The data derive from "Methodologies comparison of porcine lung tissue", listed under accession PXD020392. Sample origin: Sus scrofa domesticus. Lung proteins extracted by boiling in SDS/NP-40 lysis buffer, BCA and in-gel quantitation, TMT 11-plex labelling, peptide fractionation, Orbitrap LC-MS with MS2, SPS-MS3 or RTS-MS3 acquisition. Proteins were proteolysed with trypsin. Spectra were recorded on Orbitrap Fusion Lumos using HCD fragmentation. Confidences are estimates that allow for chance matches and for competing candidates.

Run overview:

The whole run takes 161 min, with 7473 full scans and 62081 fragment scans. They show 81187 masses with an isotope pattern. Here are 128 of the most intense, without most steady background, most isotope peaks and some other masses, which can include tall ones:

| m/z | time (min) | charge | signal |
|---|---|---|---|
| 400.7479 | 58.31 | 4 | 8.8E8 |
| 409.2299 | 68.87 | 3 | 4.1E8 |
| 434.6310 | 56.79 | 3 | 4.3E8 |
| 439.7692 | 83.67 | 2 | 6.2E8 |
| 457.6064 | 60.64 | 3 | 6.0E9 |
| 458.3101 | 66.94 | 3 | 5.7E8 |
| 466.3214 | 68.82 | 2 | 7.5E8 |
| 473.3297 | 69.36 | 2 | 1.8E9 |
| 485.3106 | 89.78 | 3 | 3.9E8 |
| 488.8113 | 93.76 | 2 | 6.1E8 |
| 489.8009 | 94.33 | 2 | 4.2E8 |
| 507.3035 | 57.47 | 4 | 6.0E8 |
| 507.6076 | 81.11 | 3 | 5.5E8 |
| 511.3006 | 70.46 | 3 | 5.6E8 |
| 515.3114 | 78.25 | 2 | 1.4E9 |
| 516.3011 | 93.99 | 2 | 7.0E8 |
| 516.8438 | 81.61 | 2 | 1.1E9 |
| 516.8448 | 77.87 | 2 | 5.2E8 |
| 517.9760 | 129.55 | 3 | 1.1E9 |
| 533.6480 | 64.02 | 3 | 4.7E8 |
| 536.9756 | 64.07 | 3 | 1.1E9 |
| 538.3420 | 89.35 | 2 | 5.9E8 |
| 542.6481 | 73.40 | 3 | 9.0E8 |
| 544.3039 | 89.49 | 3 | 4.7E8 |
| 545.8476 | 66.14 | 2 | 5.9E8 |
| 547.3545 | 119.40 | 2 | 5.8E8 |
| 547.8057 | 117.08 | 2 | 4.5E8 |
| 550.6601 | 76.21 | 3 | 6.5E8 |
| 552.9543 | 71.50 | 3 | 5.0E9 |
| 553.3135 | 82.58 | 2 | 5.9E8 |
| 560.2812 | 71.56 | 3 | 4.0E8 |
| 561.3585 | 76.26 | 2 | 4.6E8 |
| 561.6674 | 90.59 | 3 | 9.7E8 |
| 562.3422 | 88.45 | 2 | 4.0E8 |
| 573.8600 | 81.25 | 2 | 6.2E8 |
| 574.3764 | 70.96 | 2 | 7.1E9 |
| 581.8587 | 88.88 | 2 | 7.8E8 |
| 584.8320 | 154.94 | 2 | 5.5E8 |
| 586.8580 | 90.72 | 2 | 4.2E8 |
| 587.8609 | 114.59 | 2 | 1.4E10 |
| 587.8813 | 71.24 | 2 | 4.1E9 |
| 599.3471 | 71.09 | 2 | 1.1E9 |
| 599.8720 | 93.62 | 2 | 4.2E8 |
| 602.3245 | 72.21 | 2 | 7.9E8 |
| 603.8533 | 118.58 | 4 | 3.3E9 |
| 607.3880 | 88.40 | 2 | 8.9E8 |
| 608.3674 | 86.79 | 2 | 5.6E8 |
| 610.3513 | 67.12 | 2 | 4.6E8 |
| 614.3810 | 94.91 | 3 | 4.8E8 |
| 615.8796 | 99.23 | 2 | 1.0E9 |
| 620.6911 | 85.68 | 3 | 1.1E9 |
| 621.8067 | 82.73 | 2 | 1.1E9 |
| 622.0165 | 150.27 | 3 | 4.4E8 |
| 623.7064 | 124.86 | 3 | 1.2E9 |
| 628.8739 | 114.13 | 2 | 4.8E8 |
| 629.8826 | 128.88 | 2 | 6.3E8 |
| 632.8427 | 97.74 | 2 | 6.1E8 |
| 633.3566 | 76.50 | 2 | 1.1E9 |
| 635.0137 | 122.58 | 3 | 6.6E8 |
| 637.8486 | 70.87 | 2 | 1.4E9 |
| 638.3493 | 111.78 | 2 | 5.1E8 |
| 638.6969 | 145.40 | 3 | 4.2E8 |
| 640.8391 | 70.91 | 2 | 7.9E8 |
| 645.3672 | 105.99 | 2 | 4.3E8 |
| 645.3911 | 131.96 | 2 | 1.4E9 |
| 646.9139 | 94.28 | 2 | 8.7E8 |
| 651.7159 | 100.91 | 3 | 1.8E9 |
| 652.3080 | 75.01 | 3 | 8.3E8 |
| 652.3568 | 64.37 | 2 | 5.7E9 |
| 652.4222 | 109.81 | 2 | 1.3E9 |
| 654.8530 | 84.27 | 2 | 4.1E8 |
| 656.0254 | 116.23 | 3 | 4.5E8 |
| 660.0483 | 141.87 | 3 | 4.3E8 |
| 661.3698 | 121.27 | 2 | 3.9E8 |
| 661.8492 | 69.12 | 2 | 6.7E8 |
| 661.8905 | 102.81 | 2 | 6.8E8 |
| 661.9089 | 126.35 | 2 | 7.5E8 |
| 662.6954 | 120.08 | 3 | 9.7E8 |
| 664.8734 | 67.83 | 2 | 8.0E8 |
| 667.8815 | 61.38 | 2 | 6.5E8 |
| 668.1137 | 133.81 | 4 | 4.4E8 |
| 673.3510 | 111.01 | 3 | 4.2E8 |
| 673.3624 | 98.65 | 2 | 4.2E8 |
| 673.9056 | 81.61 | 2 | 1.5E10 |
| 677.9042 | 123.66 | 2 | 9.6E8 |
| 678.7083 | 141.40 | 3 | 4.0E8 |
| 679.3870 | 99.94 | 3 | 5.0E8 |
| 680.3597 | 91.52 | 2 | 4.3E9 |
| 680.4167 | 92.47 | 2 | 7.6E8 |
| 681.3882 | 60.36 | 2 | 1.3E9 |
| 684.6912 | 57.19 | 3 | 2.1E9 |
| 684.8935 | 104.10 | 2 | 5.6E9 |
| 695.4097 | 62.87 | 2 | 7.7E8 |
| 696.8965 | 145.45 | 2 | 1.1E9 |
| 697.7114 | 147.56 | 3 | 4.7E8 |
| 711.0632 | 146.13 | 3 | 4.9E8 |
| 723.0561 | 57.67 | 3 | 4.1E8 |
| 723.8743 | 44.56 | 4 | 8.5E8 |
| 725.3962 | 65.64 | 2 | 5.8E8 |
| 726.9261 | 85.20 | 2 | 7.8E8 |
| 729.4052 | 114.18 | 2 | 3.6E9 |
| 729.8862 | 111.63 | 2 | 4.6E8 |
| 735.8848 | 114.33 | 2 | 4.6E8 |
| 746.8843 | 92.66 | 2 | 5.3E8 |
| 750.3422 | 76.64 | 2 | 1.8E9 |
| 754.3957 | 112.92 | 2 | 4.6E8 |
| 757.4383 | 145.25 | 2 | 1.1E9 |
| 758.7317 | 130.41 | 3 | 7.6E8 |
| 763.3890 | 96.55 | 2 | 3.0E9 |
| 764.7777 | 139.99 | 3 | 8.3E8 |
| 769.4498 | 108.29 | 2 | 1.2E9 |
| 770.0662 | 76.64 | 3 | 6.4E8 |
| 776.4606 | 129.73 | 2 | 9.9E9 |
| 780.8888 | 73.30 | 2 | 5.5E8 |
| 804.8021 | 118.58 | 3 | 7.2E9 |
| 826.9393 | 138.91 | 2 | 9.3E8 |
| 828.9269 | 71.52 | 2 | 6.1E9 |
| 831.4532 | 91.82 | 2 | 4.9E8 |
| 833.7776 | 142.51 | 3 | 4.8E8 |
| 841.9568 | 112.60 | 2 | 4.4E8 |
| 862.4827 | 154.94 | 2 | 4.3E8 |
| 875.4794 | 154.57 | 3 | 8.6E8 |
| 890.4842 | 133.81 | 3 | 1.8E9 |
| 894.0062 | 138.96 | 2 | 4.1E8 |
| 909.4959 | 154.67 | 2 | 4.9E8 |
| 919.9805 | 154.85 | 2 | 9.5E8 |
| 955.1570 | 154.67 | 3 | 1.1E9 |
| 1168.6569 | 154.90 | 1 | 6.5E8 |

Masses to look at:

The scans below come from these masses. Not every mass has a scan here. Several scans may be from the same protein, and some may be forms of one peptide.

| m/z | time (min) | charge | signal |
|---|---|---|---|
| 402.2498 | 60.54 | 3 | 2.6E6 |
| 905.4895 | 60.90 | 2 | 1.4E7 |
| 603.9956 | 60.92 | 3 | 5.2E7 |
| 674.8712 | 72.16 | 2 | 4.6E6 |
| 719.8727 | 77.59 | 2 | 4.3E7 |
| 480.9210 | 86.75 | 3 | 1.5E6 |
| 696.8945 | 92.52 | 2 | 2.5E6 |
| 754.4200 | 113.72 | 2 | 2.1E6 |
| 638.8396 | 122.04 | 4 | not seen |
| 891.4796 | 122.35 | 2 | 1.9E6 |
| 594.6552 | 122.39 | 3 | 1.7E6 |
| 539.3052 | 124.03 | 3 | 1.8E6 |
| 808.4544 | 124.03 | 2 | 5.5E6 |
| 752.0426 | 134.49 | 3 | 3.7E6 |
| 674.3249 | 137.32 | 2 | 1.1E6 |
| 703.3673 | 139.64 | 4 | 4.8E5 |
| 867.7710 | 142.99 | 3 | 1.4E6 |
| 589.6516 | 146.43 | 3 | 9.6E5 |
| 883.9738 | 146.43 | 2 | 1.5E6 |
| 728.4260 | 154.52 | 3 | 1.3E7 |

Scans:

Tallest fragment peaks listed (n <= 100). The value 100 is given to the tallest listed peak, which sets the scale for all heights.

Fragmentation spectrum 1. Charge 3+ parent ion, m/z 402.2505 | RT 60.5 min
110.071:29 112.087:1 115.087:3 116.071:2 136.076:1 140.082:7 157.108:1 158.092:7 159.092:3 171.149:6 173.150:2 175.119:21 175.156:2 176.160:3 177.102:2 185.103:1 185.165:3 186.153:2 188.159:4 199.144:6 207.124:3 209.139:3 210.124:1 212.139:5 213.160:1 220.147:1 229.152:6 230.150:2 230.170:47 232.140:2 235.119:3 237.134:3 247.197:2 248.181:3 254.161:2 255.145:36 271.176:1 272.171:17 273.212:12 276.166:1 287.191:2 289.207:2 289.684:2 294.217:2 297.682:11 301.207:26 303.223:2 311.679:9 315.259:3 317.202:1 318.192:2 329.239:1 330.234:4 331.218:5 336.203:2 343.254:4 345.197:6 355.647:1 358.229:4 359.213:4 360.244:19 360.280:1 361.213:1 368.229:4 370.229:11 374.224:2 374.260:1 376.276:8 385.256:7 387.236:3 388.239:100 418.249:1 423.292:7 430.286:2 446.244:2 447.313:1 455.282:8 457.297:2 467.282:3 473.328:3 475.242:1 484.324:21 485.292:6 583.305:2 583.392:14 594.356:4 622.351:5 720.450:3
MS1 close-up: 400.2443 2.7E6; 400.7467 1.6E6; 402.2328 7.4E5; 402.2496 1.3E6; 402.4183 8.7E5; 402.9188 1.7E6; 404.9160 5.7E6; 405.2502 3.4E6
Call: (tmt)-ASPHVVLPR, almost certain, 99%
Identified fragments:
imm H: 110.071
imm R-NH3: 112.087
y1-H2O: 157.108
y1-NH3: 158.092
int VV-CO: 171.149
y1: 175.119
int VL-CO: 185.165
int VV: 199.144
int PH-CO: 207.124
int HV-CO: 209.139
int VL: 213.160
tag ion: 230.170
int PH: 235.119
int HV: 237.134
y2-H2O: 254.161
y2-NH3: 255.145
y2: 272.171
a1: 273.212
b1: 301.207
b4 2+: 311.679
int HVV: 336.203
a2: 360.244
b5 2+: 361.213
y3-NH3: 368.229
b2-H2O: 370.229
y3: 385.256
b2: 388.239
a3: 457.297
y4: 484.324
b3: 485.292
y5: 583.392
a4: 594.356
b4: 622.351
y6: 720.450

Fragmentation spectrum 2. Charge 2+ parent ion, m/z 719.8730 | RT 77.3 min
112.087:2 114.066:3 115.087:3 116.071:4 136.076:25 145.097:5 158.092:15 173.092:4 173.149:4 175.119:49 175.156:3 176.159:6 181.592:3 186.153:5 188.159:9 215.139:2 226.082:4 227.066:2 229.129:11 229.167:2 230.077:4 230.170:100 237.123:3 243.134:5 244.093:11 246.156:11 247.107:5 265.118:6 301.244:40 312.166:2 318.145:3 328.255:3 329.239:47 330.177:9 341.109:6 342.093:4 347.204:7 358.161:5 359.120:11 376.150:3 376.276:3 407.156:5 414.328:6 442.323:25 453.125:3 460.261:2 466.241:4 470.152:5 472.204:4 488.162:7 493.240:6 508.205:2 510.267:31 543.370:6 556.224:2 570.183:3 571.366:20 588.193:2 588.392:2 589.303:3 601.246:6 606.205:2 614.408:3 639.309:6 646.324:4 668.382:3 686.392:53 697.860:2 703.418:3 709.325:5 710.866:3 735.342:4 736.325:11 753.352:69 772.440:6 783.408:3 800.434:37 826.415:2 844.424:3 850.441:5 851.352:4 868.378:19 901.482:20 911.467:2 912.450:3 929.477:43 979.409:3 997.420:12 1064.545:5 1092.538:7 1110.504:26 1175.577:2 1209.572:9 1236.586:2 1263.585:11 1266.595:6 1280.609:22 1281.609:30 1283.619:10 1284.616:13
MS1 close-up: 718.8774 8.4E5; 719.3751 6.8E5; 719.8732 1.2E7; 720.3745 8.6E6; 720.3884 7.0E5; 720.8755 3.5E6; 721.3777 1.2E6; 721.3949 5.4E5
Call: (tmt)-VIEDNEYTAR, almost certain, 99%
Identified fragments:
imm R-NH3: 112.087
imm Y: 136.076
int TA-CO: 145.097
y1-NH3: 158.092
int TA: 173.092
y1: 175.119
int IE-CO: 215.139
int NE-H2O: 226.082
y2-NH3: 229.129
int DN: 230.077
tag ion: 230.170
int YT-CO: 237.123
int IE: 243.134
int NE: 244.093
y2: 246.156
int YT-H2O: 247.107
int YT: 265.118
a1: 301.244
b1: 329.239
y3-NH3: 330.177
int EDN-H2O: 341.109
y3: 347.204
int IED: 358.161
int EDN: 359.120
int NEY: 407.156
a2: 414.328
b2: 442.323
int IEDN: 472.204
int EDNE: 488.162
y4-NH3: 493.240
int NEYT: 508.205
y4: 510.267
a3: 543.370
b3: 571.366
y5: 639.309
b4-H2O: 668.382
b4: 686.392
precursor-H2O 2+: 710.866
y6-H2O: 735.342
y6-NH3: 736.325
y6: 753.352
a5: 772.440
b5-NH3: 783.408
b5: 800.434
y7-NH3: 851.352
y7: 868.378
a6: 901.482
b6-H2O: 911.467
b6-NH3: 912.450
b6: 929.477
y8-H2O: 979.409
y8: 997.420
a7: 1064.545
b7: 1092.538
y9: 1110.504
b8-H2O: 1175.577

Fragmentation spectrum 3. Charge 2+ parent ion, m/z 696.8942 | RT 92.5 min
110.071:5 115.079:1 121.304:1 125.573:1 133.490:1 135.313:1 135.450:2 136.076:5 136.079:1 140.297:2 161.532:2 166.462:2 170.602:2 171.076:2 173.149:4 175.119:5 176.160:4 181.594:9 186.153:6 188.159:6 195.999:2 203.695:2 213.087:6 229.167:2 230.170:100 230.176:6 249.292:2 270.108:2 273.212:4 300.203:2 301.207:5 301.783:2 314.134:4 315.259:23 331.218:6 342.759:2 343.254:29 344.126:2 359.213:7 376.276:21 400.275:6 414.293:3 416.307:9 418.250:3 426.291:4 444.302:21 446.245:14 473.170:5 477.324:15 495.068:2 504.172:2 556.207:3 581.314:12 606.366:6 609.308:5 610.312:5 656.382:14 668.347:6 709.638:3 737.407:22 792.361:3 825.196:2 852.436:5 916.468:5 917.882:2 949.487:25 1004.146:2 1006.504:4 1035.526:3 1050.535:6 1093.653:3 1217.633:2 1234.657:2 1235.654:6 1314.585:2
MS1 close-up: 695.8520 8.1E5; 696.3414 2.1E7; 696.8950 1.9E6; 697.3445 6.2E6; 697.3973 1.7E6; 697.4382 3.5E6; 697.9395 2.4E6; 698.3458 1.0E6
Call: (tmt)-LTPDMETK(tmt), almost certain, 99%
Identified fragments:
tag ion: 230.170
int TPD: 314.134
a1: 315.259
b1: 343.254
int PDM: 344.126
y1: 376.276
a2: 416.307
b2-H2O: 426.291
b2: 444.302
int PDME: 473.170
y2: 477.324
y3: 606.366
b4: 656.382
y4: 737.407
y5: 852.436
b6: 916.468
y6: 949.487
y7: 1050.535

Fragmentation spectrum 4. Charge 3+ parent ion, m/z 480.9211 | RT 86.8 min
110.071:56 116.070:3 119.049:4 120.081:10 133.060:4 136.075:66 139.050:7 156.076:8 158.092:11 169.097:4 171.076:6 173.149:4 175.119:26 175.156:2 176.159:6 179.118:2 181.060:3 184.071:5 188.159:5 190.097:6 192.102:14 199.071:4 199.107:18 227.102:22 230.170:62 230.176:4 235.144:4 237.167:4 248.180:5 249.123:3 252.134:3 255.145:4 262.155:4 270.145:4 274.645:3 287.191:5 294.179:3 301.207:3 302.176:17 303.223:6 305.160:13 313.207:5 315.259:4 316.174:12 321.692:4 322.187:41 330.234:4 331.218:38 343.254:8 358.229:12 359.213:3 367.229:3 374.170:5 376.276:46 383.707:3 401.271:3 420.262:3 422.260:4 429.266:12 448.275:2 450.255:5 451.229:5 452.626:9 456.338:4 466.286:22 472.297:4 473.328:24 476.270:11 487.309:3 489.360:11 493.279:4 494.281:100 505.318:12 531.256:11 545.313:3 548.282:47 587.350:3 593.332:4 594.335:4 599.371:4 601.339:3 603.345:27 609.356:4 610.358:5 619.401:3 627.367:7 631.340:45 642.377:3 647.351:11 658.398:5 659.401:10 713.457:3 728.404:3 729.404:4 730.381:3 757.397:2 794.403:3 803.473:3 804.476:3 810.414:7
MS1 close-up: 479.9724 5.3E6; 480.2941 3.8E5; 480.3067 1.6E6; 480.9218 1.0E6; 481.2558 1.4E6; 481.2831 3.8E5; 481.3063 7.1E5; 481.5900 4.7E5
Call: (tmt)-TYHYVPEFR, almost certain, 99%
Identified fragments:
imm H: 110.071
imm F: 120.081
imm Y: 136.075
y1-NH3: 158.092
y1: 175.119
int PE-CO: 199.107
int PE: 227.102
tag ion: 230.170
y4 2+: 274.645
a1: 303.223
y2-NH3: 305.160
b3 2+: 316.174
y2: 322.187
b1: 331.218
int PEF: 374.170
y3: 451.229
a2: 466.286
b2-H2O: 476.270
b2: 494.281
y4-NH3: 531.256
y4: 548.282
a3: 603.345
b3: 631.340
y5: 647.351
b4: 794.403
y6: 810.414

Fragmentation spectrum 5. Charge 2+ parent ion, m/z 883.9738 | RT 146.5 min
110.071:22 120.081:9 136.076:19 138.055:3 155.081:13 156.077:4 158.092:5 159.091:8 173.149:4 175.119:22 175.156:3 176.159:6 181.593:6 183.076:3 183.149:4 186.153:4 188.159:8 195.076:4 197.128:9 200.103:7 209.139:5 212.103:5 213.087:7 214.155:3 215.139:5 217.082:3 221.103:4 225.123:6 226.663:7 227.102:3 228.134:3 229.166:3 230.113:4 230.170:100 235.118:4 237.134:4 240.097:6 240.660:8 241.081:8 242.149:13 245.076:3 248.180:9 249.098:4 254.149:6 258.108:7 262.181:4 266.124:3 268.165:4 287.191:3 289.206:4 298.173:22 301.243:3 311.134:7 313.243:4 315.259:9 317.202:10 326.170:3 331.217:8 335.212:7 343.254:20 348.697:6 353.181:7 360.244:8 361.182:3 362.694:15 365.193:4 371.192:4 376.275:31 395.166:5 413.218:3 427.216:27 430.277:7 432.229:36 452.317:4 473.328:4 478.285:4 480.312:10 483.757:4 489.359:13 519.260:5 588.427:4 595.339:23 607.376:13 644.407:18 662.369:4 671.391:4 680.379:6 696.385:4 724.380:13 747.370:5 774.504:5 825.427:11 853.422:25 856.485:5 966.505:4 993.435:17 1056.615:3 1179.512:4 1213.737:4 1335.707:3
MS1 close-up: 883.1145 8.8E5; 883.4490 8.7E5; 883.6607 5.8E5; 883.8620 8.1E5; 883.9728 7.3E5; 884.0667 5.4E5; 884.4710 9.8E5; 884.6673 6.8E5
Call: (tmt)-SN(deam)SVEMDWVLK(tmt), almost certain, 99%
Identified fragments:
imm W: 159.091
tag ion: 230.170
a1: 289.206
b1: 317.202
y1: 376.275
b2: 432.229
y2: 489.359
b3: 519.260
y3: 588.427
b5: 747.370
y4: 774.504
b7: 993.435
b8: 1179.512
y9: 1335.707

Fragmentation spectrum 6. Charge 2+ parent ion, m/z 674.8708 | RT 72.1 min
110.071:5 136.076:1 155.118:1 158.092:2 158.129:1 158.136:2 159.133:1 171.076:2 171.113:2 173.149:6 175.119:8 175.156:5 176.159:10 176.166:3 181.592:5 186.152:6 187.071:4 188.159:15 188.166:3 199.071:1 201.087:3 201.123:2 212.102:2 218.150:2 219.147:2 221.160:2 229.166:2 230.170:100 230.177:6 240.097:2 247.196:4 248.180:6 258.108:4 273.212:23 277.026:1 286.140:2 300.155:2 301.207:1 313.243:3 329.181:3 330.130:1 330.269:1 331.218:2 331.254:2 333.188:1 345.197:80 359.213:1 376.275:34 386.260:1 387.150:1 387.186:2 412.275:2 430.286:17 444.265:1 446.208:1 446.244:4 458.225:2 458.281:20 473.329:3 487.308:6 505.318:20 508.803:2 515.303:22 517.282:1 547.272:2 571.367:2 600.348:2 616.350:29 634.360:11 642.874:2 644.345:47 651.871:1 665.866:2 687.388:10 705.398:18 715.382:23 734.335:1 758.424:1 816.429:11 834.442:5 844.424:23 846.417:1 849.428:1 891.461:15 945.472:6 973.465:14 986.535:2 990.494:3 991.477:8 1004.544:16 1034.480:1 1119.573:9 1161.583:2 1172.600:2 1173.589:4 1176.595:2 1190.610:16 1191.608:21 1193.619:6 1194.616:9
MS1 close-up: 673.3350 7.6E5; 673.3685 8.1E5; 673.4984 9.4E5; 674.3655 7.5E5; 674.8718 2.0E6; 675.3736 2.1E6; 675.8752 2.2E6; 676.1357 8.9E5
Call: (tmt)-DLGEAEEK(tmt), almost certain, 99%
Identified fragments:
int LG: 171.113
int GE: 187.071
int EA: 201.087
tag ion: 230.170
int GEA-H2O: 240.097
int GEA: 258.108
int LGE: 300.155
int EAE: 330.130
b1: 345.197
y1: 376.275
int GEAE: 387.150
a2: 430.286
b2: 458.281
a3: 487.308
y2: 505.318
b3: 515.303
y3-H2O: 616.350
y3: 634.360
b4: 644.345
precursor-H2O 2+: 665.866
y4-H2O: 687.388
y4: 705.398
b5: 715.382
y5-H2O: 816.429
y5: 834.442
b6: 844.424
y6: 891.461
a7: 945.472
b7: 973.465
y7-H2O: 986.535
y7: 1004.544

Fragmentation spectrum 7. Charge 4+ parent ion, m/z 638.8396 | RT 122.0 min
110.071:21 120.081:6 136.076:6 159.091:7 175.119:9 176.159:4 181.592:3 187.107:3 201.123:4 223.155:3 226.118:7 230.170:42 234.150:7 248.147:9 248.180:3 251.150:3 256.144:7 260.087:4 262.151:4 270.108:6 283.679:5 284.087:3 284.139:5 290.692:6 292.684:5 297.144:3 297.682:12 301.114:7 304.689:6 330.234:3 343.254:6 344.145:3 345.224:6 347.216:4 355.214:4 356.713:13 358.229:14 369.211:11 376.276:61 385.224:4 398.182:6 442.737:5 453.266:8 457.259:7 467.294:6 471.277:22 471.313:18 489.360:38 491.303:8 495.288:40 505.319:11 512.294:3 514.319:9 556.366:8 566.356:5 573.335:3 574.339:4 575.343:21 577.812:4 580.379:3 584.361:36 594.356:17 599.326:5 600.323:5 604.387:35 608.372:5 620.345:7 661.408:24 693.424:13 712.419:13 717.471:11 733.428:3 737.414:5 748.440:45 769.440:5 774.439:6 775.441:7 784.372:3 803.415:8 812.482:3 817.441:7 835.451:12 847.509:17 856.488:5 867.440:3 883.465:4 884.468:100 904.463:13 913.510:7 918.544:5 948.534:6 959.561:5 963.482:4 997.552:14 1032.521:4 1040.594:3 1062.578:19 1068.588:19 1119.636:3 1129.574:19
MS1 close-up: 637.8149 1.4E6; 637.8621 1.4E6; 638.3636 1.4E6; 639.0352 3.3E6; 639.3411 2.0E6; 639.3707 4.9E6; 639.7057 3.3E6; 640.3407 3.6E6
Call: (tmt)-QHVVYGPWNLPQTGFSHLSR, almost certain, 99%
Identified fragments:
imm H: 110.071
imm F: 120.081
imm Y: 136.076
imm W: 159.091
y1: 175.119
tag ion: 230.170
b2 2+: 248.147
y2: 262.151
b3 2+: 297.682
a1: 330.234
b4 2+: 347.216
b1: 358.229
int PWN: 398.182
b6 2+: 457.259
a2: 467.294
b2: 495.288
y4: 512.294
a3: 566.356
b3: 594.356
y5: 599.326
b4: 693.424
y7: 803.415
b5: 856.488
y8: 904.463
b6: 913.510
y9: 1032.521
y10: 1129.574
Looks chimeric with: (tmt)-GPSLQGDLAVSGDIK(tmt) (3+), giving y1 376.276, b3 471.277, y2 489.360, b4 584.361, y3 604.387, y4 661.408, b5 712.419, y5 748.440, b6 769.440, y6 847.509, b7 884.468, y7 918.544, b8 997.552, b9 1068.588

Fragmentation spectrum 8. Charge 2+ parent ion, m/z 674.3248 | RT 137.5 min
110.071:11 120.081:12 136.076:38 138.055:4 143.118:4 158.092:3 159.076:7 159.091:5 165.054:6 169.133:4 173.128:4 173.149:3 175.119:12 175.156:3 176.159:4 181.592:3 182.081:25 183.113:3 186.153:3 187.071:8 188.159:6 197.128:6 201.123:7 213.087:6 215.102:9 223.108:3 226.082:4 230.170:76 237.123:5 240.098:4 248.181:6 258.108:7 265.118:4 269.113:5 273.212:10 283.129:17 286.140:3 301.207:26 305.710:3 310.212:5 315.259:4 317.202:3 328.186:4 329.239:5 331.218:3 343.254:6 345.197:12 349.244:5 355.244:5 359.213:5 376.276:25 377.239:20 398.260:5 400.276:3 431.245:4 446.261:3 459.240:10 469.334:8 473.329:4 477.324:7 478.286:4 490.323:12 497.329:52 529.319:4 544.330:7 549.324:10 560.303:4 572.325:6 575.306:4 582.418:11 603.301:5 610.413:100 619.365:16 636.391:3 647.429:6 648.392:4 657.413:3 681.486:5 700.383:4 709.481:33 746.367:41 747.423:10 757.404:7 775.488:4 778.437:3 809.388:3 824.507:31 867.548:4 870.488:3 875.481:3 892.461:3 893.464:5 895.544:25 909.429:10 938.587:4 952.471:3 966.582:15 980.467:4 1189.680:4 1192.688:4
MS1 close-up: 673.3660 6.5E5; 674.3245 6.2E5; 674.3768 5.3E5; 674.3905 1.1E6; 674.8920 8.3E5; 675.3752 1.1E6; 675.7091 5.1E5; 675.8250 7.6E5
Call: unidentified

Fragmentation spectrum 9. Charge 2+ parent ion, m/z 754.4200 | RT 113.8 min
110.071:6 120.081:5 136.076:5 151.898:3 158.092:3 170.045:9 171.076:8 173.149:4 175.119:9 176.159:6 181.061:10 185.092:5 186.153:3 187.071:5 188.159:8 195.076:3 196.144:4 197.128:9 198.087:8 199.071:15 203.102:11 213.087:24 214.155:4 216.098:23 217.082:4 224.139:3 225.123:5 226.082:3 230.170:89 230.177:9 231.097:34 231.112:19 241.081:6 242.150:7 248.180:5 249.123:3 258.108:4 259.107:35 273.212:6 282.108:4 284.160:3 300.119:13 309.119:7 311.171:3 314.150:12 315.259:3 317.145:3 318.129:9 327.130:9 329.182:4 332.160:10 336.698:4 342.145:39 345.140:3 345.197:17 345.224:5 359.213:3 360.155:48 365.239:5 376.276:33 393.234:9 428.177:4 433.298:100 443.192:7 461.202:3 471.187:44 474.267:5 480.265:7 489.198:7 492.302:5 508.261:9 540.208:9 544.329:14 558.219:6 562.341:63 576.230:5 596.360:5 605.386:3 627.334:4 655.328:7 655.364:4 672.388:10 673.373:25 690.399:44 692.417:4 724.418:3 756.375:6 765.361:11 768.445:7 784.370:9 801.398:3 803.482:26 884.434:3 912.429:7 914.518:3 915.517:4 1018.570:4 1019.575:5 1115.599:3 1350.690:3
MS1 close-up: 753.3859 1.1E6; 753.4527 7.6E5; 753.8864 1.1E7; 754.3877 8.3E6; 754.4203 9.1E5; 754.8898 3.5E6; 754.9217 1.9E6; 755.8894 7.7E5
Call: (tmt)-YVLSVNEEGLR, more likely than not, 80%
Identified fragments:
imm Y: 136.076
y1-NH3: 158.092
y1: 175.119
tag ion: 230.170
y3: 345.224
a1: 365.239
b1: 393.234
y4: 474.267
b2: 492.302
b3: 605.386
b4: 692.417
y10: 1115.599
Looks chimeric with: (tmt)-DYFEQYGK(tmt) (2+), giving y1 376.276, y2 433.298, b2 508.261, y3 596.360, b3 655.328, y4 724.418, b4 784.370, b5 912.429

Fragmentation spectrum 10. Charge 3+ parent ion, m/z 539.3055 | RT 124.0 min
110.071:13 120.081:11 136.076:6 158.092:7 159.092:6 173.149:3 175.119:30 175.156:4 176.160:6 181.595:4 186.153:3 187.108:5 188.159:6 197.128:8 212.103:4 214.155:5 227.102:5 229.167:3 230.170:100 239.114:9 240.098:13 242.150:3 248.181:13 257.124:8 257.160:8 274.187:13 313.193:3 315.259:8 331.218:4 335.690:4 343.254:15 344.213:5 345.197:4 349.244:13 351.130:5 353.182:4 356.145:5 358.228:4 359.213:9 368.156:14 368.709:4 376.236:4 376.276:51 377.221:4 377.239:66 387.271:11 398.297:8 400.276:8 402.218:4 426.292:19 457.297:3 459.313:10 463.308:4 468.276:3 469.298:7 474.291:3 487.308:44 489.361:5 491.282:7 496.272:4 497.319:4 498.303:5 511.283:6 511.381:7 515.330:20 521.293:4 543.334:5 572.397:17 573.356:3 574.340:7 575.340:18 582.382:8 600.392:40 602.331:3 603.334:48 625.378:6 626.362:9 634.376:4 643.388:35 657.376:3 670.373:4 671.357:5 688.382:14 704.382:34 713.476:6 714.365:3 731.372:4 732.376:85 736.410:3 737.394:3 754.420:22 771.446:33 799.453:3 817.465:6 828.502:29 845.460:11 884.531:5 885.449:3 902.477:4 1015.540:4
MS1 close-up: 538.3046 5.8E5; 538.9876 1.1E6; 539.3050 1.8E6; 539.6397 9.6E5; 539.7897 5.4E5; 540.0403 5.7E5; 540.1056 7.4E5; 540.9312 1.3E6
Call: (tmt)-FPEEIQQQIVR, almost certain, 99%
Identified fragments:
imm F: 120.081
y1-NH3: 158.092
y1: 175.119
tag ion: 230.170
y2-NH3: 257.160
y2: 274.187
a1: 349.244
int PEE: 356.145
b1: 377.239
y3: 387.271
b2: 474.291
y4-H2O: 497.319
y4-NH3: 498.303
y4: 515.330
a3: 575.340
b3: 603.334
y5-NH3: 626.362
y5: 643.388
a4: 704.382
b4-H2O: 714.365
b4: 732.376
y6-NH3: 754.420
y6: 771.446
a5: 817.465
b5: 845.460
y7: 884.531

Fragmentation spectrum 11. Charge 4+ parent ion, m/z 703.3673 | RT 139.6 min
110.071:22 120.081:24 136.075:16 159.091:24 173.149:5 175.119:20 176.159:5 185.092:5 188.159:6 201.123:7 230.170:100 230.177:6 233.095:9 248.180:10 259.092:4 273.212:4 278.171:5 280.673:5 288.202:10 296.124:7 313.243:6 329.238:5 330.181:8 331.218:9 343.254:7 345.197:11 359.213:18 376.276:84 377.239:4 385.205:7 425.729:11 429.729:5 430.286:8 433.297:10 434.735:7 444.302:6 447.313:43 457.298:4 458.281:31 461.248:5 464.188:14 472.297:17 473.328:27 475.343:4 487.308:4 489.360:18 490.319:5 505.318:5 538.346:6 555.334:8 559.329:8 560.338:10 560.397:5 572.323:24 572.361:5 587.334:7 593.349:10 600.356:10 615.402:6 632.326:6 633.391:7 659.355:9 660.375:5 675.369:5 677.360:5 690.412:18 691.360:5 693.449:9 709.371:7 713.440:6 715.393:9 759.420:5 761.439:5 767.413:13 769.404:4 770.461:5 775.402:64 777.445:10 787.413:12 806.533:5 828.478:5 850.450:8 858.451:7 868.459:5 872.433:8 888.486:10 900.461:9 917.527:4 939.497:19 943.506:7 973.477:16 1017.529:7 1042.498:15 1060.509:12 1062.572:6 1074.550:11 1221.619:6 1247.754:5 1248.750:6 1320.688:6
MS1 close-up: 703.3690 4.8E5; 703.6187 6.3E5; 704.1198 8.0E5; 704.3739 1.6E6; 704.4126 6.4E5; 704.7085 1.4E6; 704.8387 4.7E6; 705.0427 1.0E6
Call: (tmt)-ELSTDIEGFVHPGHGDLSGWAK(tmt), almost certain, 99%
Identified fragments:
imm H: 110.071
imm F: 120.081
imm W: 159.091
tag ion: 230.170
a1: 331.218
b1: 359.213
y1: 376.276
y2-NH3: 430.286
a2: 444.302
y2: 447.313
int PGHGD: 464.188
b2: 472.297
b3: 559.329
y3: 633.391
b4: 660.375
y11 2+: 677.360
y4: 690.412
b5: 775.402
y5: 777.445
b6: 888.486
b7: 1017.529
y8: 1062.572
b8: 1074.550
b9: 1221.619
b10: 1320.688
Looks chimeric with: (tmt)-ELQLGFLK(tmt) (2+), giving y2 489.360, b3 600.356, y4 693.449, b4 713.440, b5 770.461, y5 806.533, b6 917.527

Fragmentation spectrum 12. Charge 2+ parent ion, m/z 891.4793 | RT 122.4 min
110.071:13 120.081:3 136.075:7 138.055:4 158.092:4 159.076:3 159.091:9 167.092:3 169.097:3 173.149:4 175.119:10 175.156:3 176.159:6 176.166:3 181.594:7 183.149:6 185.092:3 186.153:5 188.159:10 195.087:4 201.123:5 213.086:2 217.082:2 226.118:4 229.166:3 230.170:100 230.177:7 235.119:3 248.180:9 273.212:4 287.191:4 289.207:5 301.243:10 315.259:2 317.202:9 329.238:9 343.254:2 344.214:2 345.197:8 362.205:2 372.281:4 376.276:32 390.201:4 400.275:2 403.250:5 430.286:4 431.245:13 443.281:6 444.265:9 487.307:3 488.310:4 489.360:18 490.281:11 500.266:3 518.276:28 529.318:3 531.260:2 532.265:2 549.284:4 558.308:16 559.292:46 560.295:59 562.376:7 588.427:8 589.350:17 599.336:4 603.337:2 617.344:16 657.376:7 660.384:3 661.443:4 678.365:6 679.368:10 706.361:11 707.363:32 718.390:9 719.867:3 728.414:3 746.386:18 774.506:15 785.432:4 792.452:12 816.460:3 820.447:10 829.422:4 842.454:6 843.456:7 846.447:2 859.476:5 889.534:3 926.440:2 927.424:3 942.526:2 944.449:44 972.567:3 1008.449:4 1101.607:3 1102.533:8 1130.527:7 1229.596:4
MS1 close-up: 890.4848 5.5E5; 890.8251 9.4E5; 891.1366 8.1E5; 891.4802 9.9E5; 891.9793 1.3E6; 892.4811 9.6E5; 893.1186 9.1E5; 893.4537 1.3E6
Relative to scan 5, the neutral mass is about 15.01 Da heavier. The peaks in common include scan 5's b1, y1, y2, y3 and y4. Moved by the same mass: that scan's b7 to 1008.449.
Call: (tmt)-SNSVEM(ox)DWVLK(tmt), almost certain, 99%
Identified fragments:
imm W: 159.091
tag ion: 230.170
a1: 289.207
b1: 317.202
y1: 376.276
a2: 403.250
b2: 431.245
y2: 489.360
a3: 490.281
b3-H2O: 500.266
b3: 518.276
y3: 588.427
a4: 589.350
b4-H2O: 599.336
b4: 617.344
a5: 718.390
b5: 746.386
y4: 774.506
b6-CH4SO: 829.422
precursor-CH4SO 2+: 859.476
y5: 889.534
b7-CH4SO: 944.449
y6-CH4SO: 972.567
b7: 1008.449
y7-CH4SO: 1101.607
b8-CH4SO: 1130.527
b9-CH4SO: 1229.596

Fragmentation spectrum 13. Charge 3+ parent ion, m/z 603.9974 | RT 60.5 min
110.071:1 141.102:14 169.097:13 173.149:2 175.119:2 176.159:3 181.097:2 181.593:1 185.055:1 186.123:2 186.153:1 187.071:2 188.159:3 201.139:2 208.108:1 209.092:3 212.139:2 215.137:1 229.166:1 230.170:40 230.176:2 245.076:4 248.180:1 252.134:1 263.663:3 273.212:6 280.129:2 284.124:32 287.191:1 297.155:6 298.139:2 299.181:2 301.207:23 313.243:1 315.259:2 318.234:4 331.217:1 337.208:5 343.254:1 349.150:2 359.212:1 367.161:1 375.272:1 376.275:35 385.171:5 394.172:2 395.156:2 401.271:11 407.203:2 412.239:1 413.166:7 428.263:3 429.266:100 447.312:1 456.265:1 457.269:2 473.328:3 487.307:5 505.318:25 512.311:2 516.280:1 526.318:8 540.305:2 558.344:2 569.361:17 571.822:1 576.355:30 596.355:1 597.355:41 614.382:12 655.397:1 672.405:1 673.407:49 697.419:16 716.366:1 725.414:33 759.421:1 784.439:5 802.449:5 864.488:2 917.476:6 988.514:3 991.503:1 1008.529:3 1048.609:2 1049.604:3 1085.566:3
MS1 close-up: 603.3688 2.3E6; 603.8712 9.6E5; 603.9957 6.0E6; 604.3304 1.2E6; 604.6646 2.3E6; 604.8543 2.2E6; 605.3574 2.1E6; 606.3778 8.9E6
Call: (tmt)-AQPAQPADEPAEK(tmt), almost certain, 99%
Identified fragments:
int PA-CO: 141.102
int PA: 169.097
int AD: 187.071
tag ion: 230.170
int DE: 245.076
a1: 273.212
int EPA-H2O: 280.129
int PAD: 284.124
int QPA: 297.155
int EPA: 298.139
b1: 301.207
y4 2+: 337.208
y1: 376.275
a2: 401.271
b2-NH3: 412.239
int PADE: 413.166
b2: 429.266
y2-H2O: 487.307
y2: 505.318
b3: 526.318
y3-H2O: 558.344
a4: 569.361
y3: 576.355
b4: 597.355
y4-H2O: 655.397
y4: 673.407
a5: 697.419
b5: 725.414
y5-H2O: 784.439
y5: 802.449
y6: 917.476
y7: 988.514
b8-NH3: 991.503
b8: 1008.529
y8: 1085.566

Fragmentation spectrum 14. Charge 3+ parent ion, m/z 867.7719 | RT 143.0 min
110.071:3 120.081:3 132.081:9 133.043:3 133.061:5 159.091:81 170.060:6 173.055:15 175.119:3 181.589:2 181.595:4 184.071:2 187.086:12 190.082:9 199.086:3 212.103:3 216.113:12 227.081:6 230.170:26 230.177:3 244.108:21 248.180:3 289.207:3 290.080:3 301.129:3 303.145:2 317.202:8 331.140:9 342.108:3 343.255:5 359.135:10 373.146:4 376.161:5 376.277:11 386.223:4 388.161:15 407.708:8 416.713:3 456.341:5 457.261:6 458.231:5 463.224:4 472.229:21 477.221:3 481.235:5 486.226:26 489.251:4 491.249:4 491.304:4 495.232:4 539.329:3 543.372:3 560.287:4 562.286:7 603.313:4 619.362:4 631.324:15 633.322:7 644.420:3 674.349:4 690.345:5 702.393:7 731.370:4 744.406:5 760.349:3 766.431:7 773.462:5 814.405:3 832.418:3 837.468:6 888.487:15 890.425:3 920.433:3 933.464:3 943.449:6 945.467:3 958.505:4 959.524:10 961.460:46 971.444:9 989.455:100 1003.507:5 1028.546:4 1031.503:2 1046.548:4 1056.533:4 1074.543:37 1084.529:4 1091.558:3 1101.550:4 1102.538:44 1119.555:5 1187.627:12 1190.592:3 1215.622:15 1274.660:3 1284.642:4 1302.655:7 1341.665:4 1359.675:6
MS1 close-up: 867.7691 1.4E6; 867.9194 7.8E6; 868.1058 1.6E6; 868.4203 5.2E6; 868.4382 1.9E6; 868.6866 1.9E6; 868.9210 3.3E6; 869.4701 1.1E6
Call: (tmt)-LISTEDAC(cam)AC(cam)EATLAFQDK(tmt), highly likely, 90%
Identified fragments:
imm F: 120.081
imm C(cam): 133.043
tag ion: 230.170
b1: 343.255
y1: 376.277
b2: 456.341
y2: 491.304
b3: 543.372
y3: 619.362
b4: 644.420
y4: 766.431
b5: 773.462
y5: 837.468
b6: 888.487
b7: 959.524
a8: 1091.558
b8-H2O: 1101.550
b8: 1119.555
b9: 1190.592

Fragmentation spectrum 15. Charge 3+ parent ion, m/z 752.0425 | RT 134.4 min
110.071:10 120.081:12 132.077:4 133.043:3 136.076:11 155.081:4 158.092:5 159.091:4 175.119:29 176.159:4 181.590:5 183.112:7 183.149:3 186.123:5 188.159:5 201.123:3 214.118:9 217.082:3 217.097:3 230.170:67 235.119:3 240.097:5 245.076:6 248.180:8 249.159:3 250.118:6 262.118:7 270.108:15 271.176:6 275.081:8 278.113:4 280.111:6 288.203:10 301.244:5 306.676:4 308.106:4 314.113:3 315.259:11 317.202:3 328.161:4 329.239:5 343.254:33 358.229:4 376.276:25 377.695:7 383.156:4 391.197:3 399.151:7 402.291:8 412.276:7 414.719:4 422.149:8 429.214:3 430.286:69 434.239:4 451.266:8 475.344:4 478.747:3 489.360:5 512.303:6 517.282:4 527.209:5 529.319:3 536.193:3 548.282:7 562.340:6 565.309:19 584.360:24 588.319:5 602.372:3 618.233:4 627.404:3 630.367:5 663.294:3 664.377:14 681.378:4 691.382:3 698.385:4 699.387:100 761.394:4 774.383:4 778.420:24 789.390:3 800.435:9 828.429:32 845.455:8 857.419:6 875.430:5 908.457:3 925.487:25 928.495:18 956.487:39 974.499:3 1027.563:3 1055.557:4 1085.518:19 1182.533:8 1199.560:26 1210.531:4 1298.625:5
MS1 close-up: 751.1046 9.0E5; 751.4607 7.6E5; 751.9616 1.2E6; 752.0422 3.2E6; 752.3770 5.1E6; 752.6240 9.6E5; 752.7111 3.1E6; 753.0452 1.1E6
Call: (tmt)-LSPGDEQVNC(cam)FNVNYLR, almost certain, 99%
Identified fragments:
imm F: 120.081
imm C(cam): 133.043
imm Y: 136.076
int PG: 155.081
y1-NH3: 158.092
y1: 175.119
int VN-CO: 186.123
int VN: 214.118
int DE-CO: 217.082
tag ion: 230.170
int DE: 245.076
int NY-CO: 250.118
int FN: 262.118
int PGD: 270.108
y2-NH3: 271.176
int NC(cam): 275.081
int NY: 278.113
int C(cam)F-CO: 280.111
y2: 288.203
int C(cam)F: 308.106
a1: 315.259
int NVN: 328.161
b1: 343.254
int NYL: 391.197
int PGDE: 399.151
a2: 402.291
b2-H2O: 412.276
int NC(cam)F: 422.149
b2: 430.286
y3-NH3: 434.239
y3: 451.266
int PGDEQ: 527.209
int NC(cam)FN: 536.193
y4-NH3: 548.282
y4: 565.309
b4: 584.360
y5: 664.377
b5-H2O: 681.378
b5: 699.387
y6-NH3: 761.394
y6: 778.420
a6: 800.435
b6: 828.429
y7-NH3: 908.457
y7: 925.487
a7: 928.495
b7: 956.487
a8: 1027.563
b8: 1055.557
y8: 1085.518
y9-NH3: 1182.533
y9: 1199.560
y10: 1298.625

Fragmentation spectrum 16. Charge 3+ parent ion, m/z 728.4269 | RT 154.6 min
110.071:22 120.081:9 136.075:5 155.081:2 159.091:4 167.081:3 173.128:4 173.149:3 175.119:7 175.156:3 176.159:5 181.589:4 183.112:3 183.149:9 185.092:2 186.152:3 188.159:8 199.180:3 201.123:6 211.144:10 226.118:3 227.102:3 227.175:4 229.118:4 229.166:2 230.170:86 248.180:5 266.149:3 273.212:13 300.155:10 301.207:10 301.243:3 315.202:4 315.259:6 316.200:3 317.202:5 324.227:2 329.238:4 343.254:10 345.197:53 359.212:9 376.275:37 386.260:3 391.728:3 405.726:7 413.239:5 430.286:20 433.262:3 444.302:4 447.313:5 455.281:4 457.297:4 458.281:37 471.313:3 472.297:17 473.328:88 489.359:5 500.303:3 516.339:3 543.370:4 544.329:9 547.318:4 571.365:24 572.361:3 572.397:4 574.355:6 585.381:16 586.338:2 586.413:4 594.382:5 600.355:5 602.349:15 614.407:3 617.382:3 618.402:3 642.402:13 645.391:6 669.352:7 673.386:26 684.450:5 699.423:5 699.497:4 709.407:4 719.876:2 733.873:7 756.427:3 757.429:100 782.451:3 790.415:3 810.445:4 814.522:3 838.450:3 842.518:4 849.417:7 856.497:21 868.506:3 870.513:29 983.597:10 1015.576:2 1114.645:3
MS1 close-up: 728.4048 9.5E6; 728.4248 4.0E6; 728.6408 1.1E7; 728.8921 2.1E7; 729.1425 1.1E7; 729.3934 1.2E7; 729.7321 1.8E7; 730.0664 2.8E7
Call: (tmt)-APGFAHLPLIVEDFAK(tmt), almost certain, 99%
Identified fragments:
imm H: 110.071
imm F: 120.081
tag ion: 230.170
a1: 273.212
b1: 301.207
int LPL: 324.227
y1: 376.275
b6 2+: 405.726
y2-NH3: 430.286
y2: 447.313
b3: 455.281
a4: 574.355
y3: 594.382
b4: 602.349
a5: 645.391
b5: 673.386
y4: 709.407
y12-H2O 2+: 782.451
b6: 810.445
y5: 838.450
Looks chimeric with: (tmt)-DILADLIPK(tmt) (2+), giving b2 458.281, y2 473.328, b3 571.365, y3 586.413, b4 642.402, y4 699.497, b5 757.429, y5 814.522, b6 870.513, b7 983.597

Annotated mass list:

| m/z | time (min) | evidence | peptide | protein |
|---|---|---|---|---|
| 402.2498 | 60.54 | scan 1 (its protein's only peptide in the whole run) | (tmt)-ASPHVVLPR | Chloride channel protein (A0A4X1SJA7) (rests on one peptide) |
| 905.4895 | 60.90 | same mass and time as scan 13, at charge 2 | (tmt)-AQPAQPADEPAEK(tmt) | PSMA1 |
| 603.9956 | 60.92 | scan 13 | (tmt)-AQPAQPADEPAEK(tmt) | PSMA1 |
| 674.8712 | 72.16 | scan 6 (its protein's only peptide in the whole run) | (tmt)-DLGEAEEK(tmt) | SCFD2 (rests on one peptide) |
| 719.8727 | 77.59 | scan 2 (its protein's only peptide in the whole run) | (tmt)-VIEDNEYTAR | LYN (rests on one peptide) |
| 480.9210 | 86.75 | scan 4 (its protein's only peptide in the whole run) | (tmt)-TYHYVPEFR | Protein YIPF (A0A8D0QQZ1) (rests on one peptide) |
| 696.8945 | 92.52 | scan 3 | (tmt)-LTPDMETK(tmt) | INTS3 |
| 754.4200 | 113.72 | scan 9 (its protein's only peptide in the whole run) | (tmt)-YVLSVNEEGLR (uncertain) | SEC14-like protein 1 isoform a (A0A480Y074), if the peptide is right (rests on one peptide) |
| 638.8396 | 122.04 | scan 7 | (tmt)-QHVVYGPWNLPQTGFSHLSR | ECM1 |
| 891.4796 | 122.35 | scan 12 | (tmt)-SNSVEM(ox)DWVLK(tmt) | a variant or close relative of HNRNPH1 |
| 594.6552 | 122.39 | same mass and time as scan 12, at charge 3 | (tmt)-SNSVEM(ox)DWVLK(tmt) | a variant or close relative of HNRNPH1 |
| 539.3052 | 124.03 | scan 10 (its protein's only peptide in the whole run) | (tmt)-FPEEIQQQIVR | Adaptor related protein complex 3 subunit sigma 2 (A0A8D1QLE4) (rests on one peptide) |
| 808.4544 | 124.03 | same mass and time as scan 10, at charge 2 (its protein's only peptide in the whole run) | (tmt)-FPEEIQQQIVR | Adaptor related protein complex 3 subunit sigma 2 (A0A8D1QLE4) (rests on one peptide) |
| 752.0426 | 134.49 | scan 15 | (tmt)-LSPGDEQVNC(cam)FNVNYLR | ECM1 |
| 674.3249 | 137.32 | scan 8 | unknown | - |
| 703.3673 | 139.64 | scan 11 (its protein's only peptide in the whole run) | (tmt)-ELSTDIEGFVHPGHGDLSGWAK(tmt) | UNG (rests on one peptide) |
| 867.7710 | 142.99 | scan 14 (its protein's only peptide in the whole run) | (tmt)-LISTEDAC(cam)AC(cam)EATLAFQDK(tmt) | Matrilin-3 (A0A8D1X8N0) (rests on one peptide) |
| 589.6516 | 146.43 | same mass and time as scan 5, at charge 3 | (tmt)-SN(deam)SVEMDWVLK(tmt) | a variant or close relative of HNRNPH1 |
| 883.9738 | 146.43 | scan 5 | (tmt)-SN(deam)SVEMDWVLK(tmt) | a variant or close relative of HNRNPH1 |
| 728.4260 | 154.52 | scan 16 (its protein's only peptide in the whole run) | (tmt)-APGFAHLPLIVEDFAK(tmt) | GATD1 (rests on one peptide) |

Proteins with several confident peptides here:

- Scans 7 and 15: 2 peptides of Extracellular matrix protein 1 (ECM1, A0A0B8RTR5). These scans cover residues 187-206 and 490-506 of its 541 residues.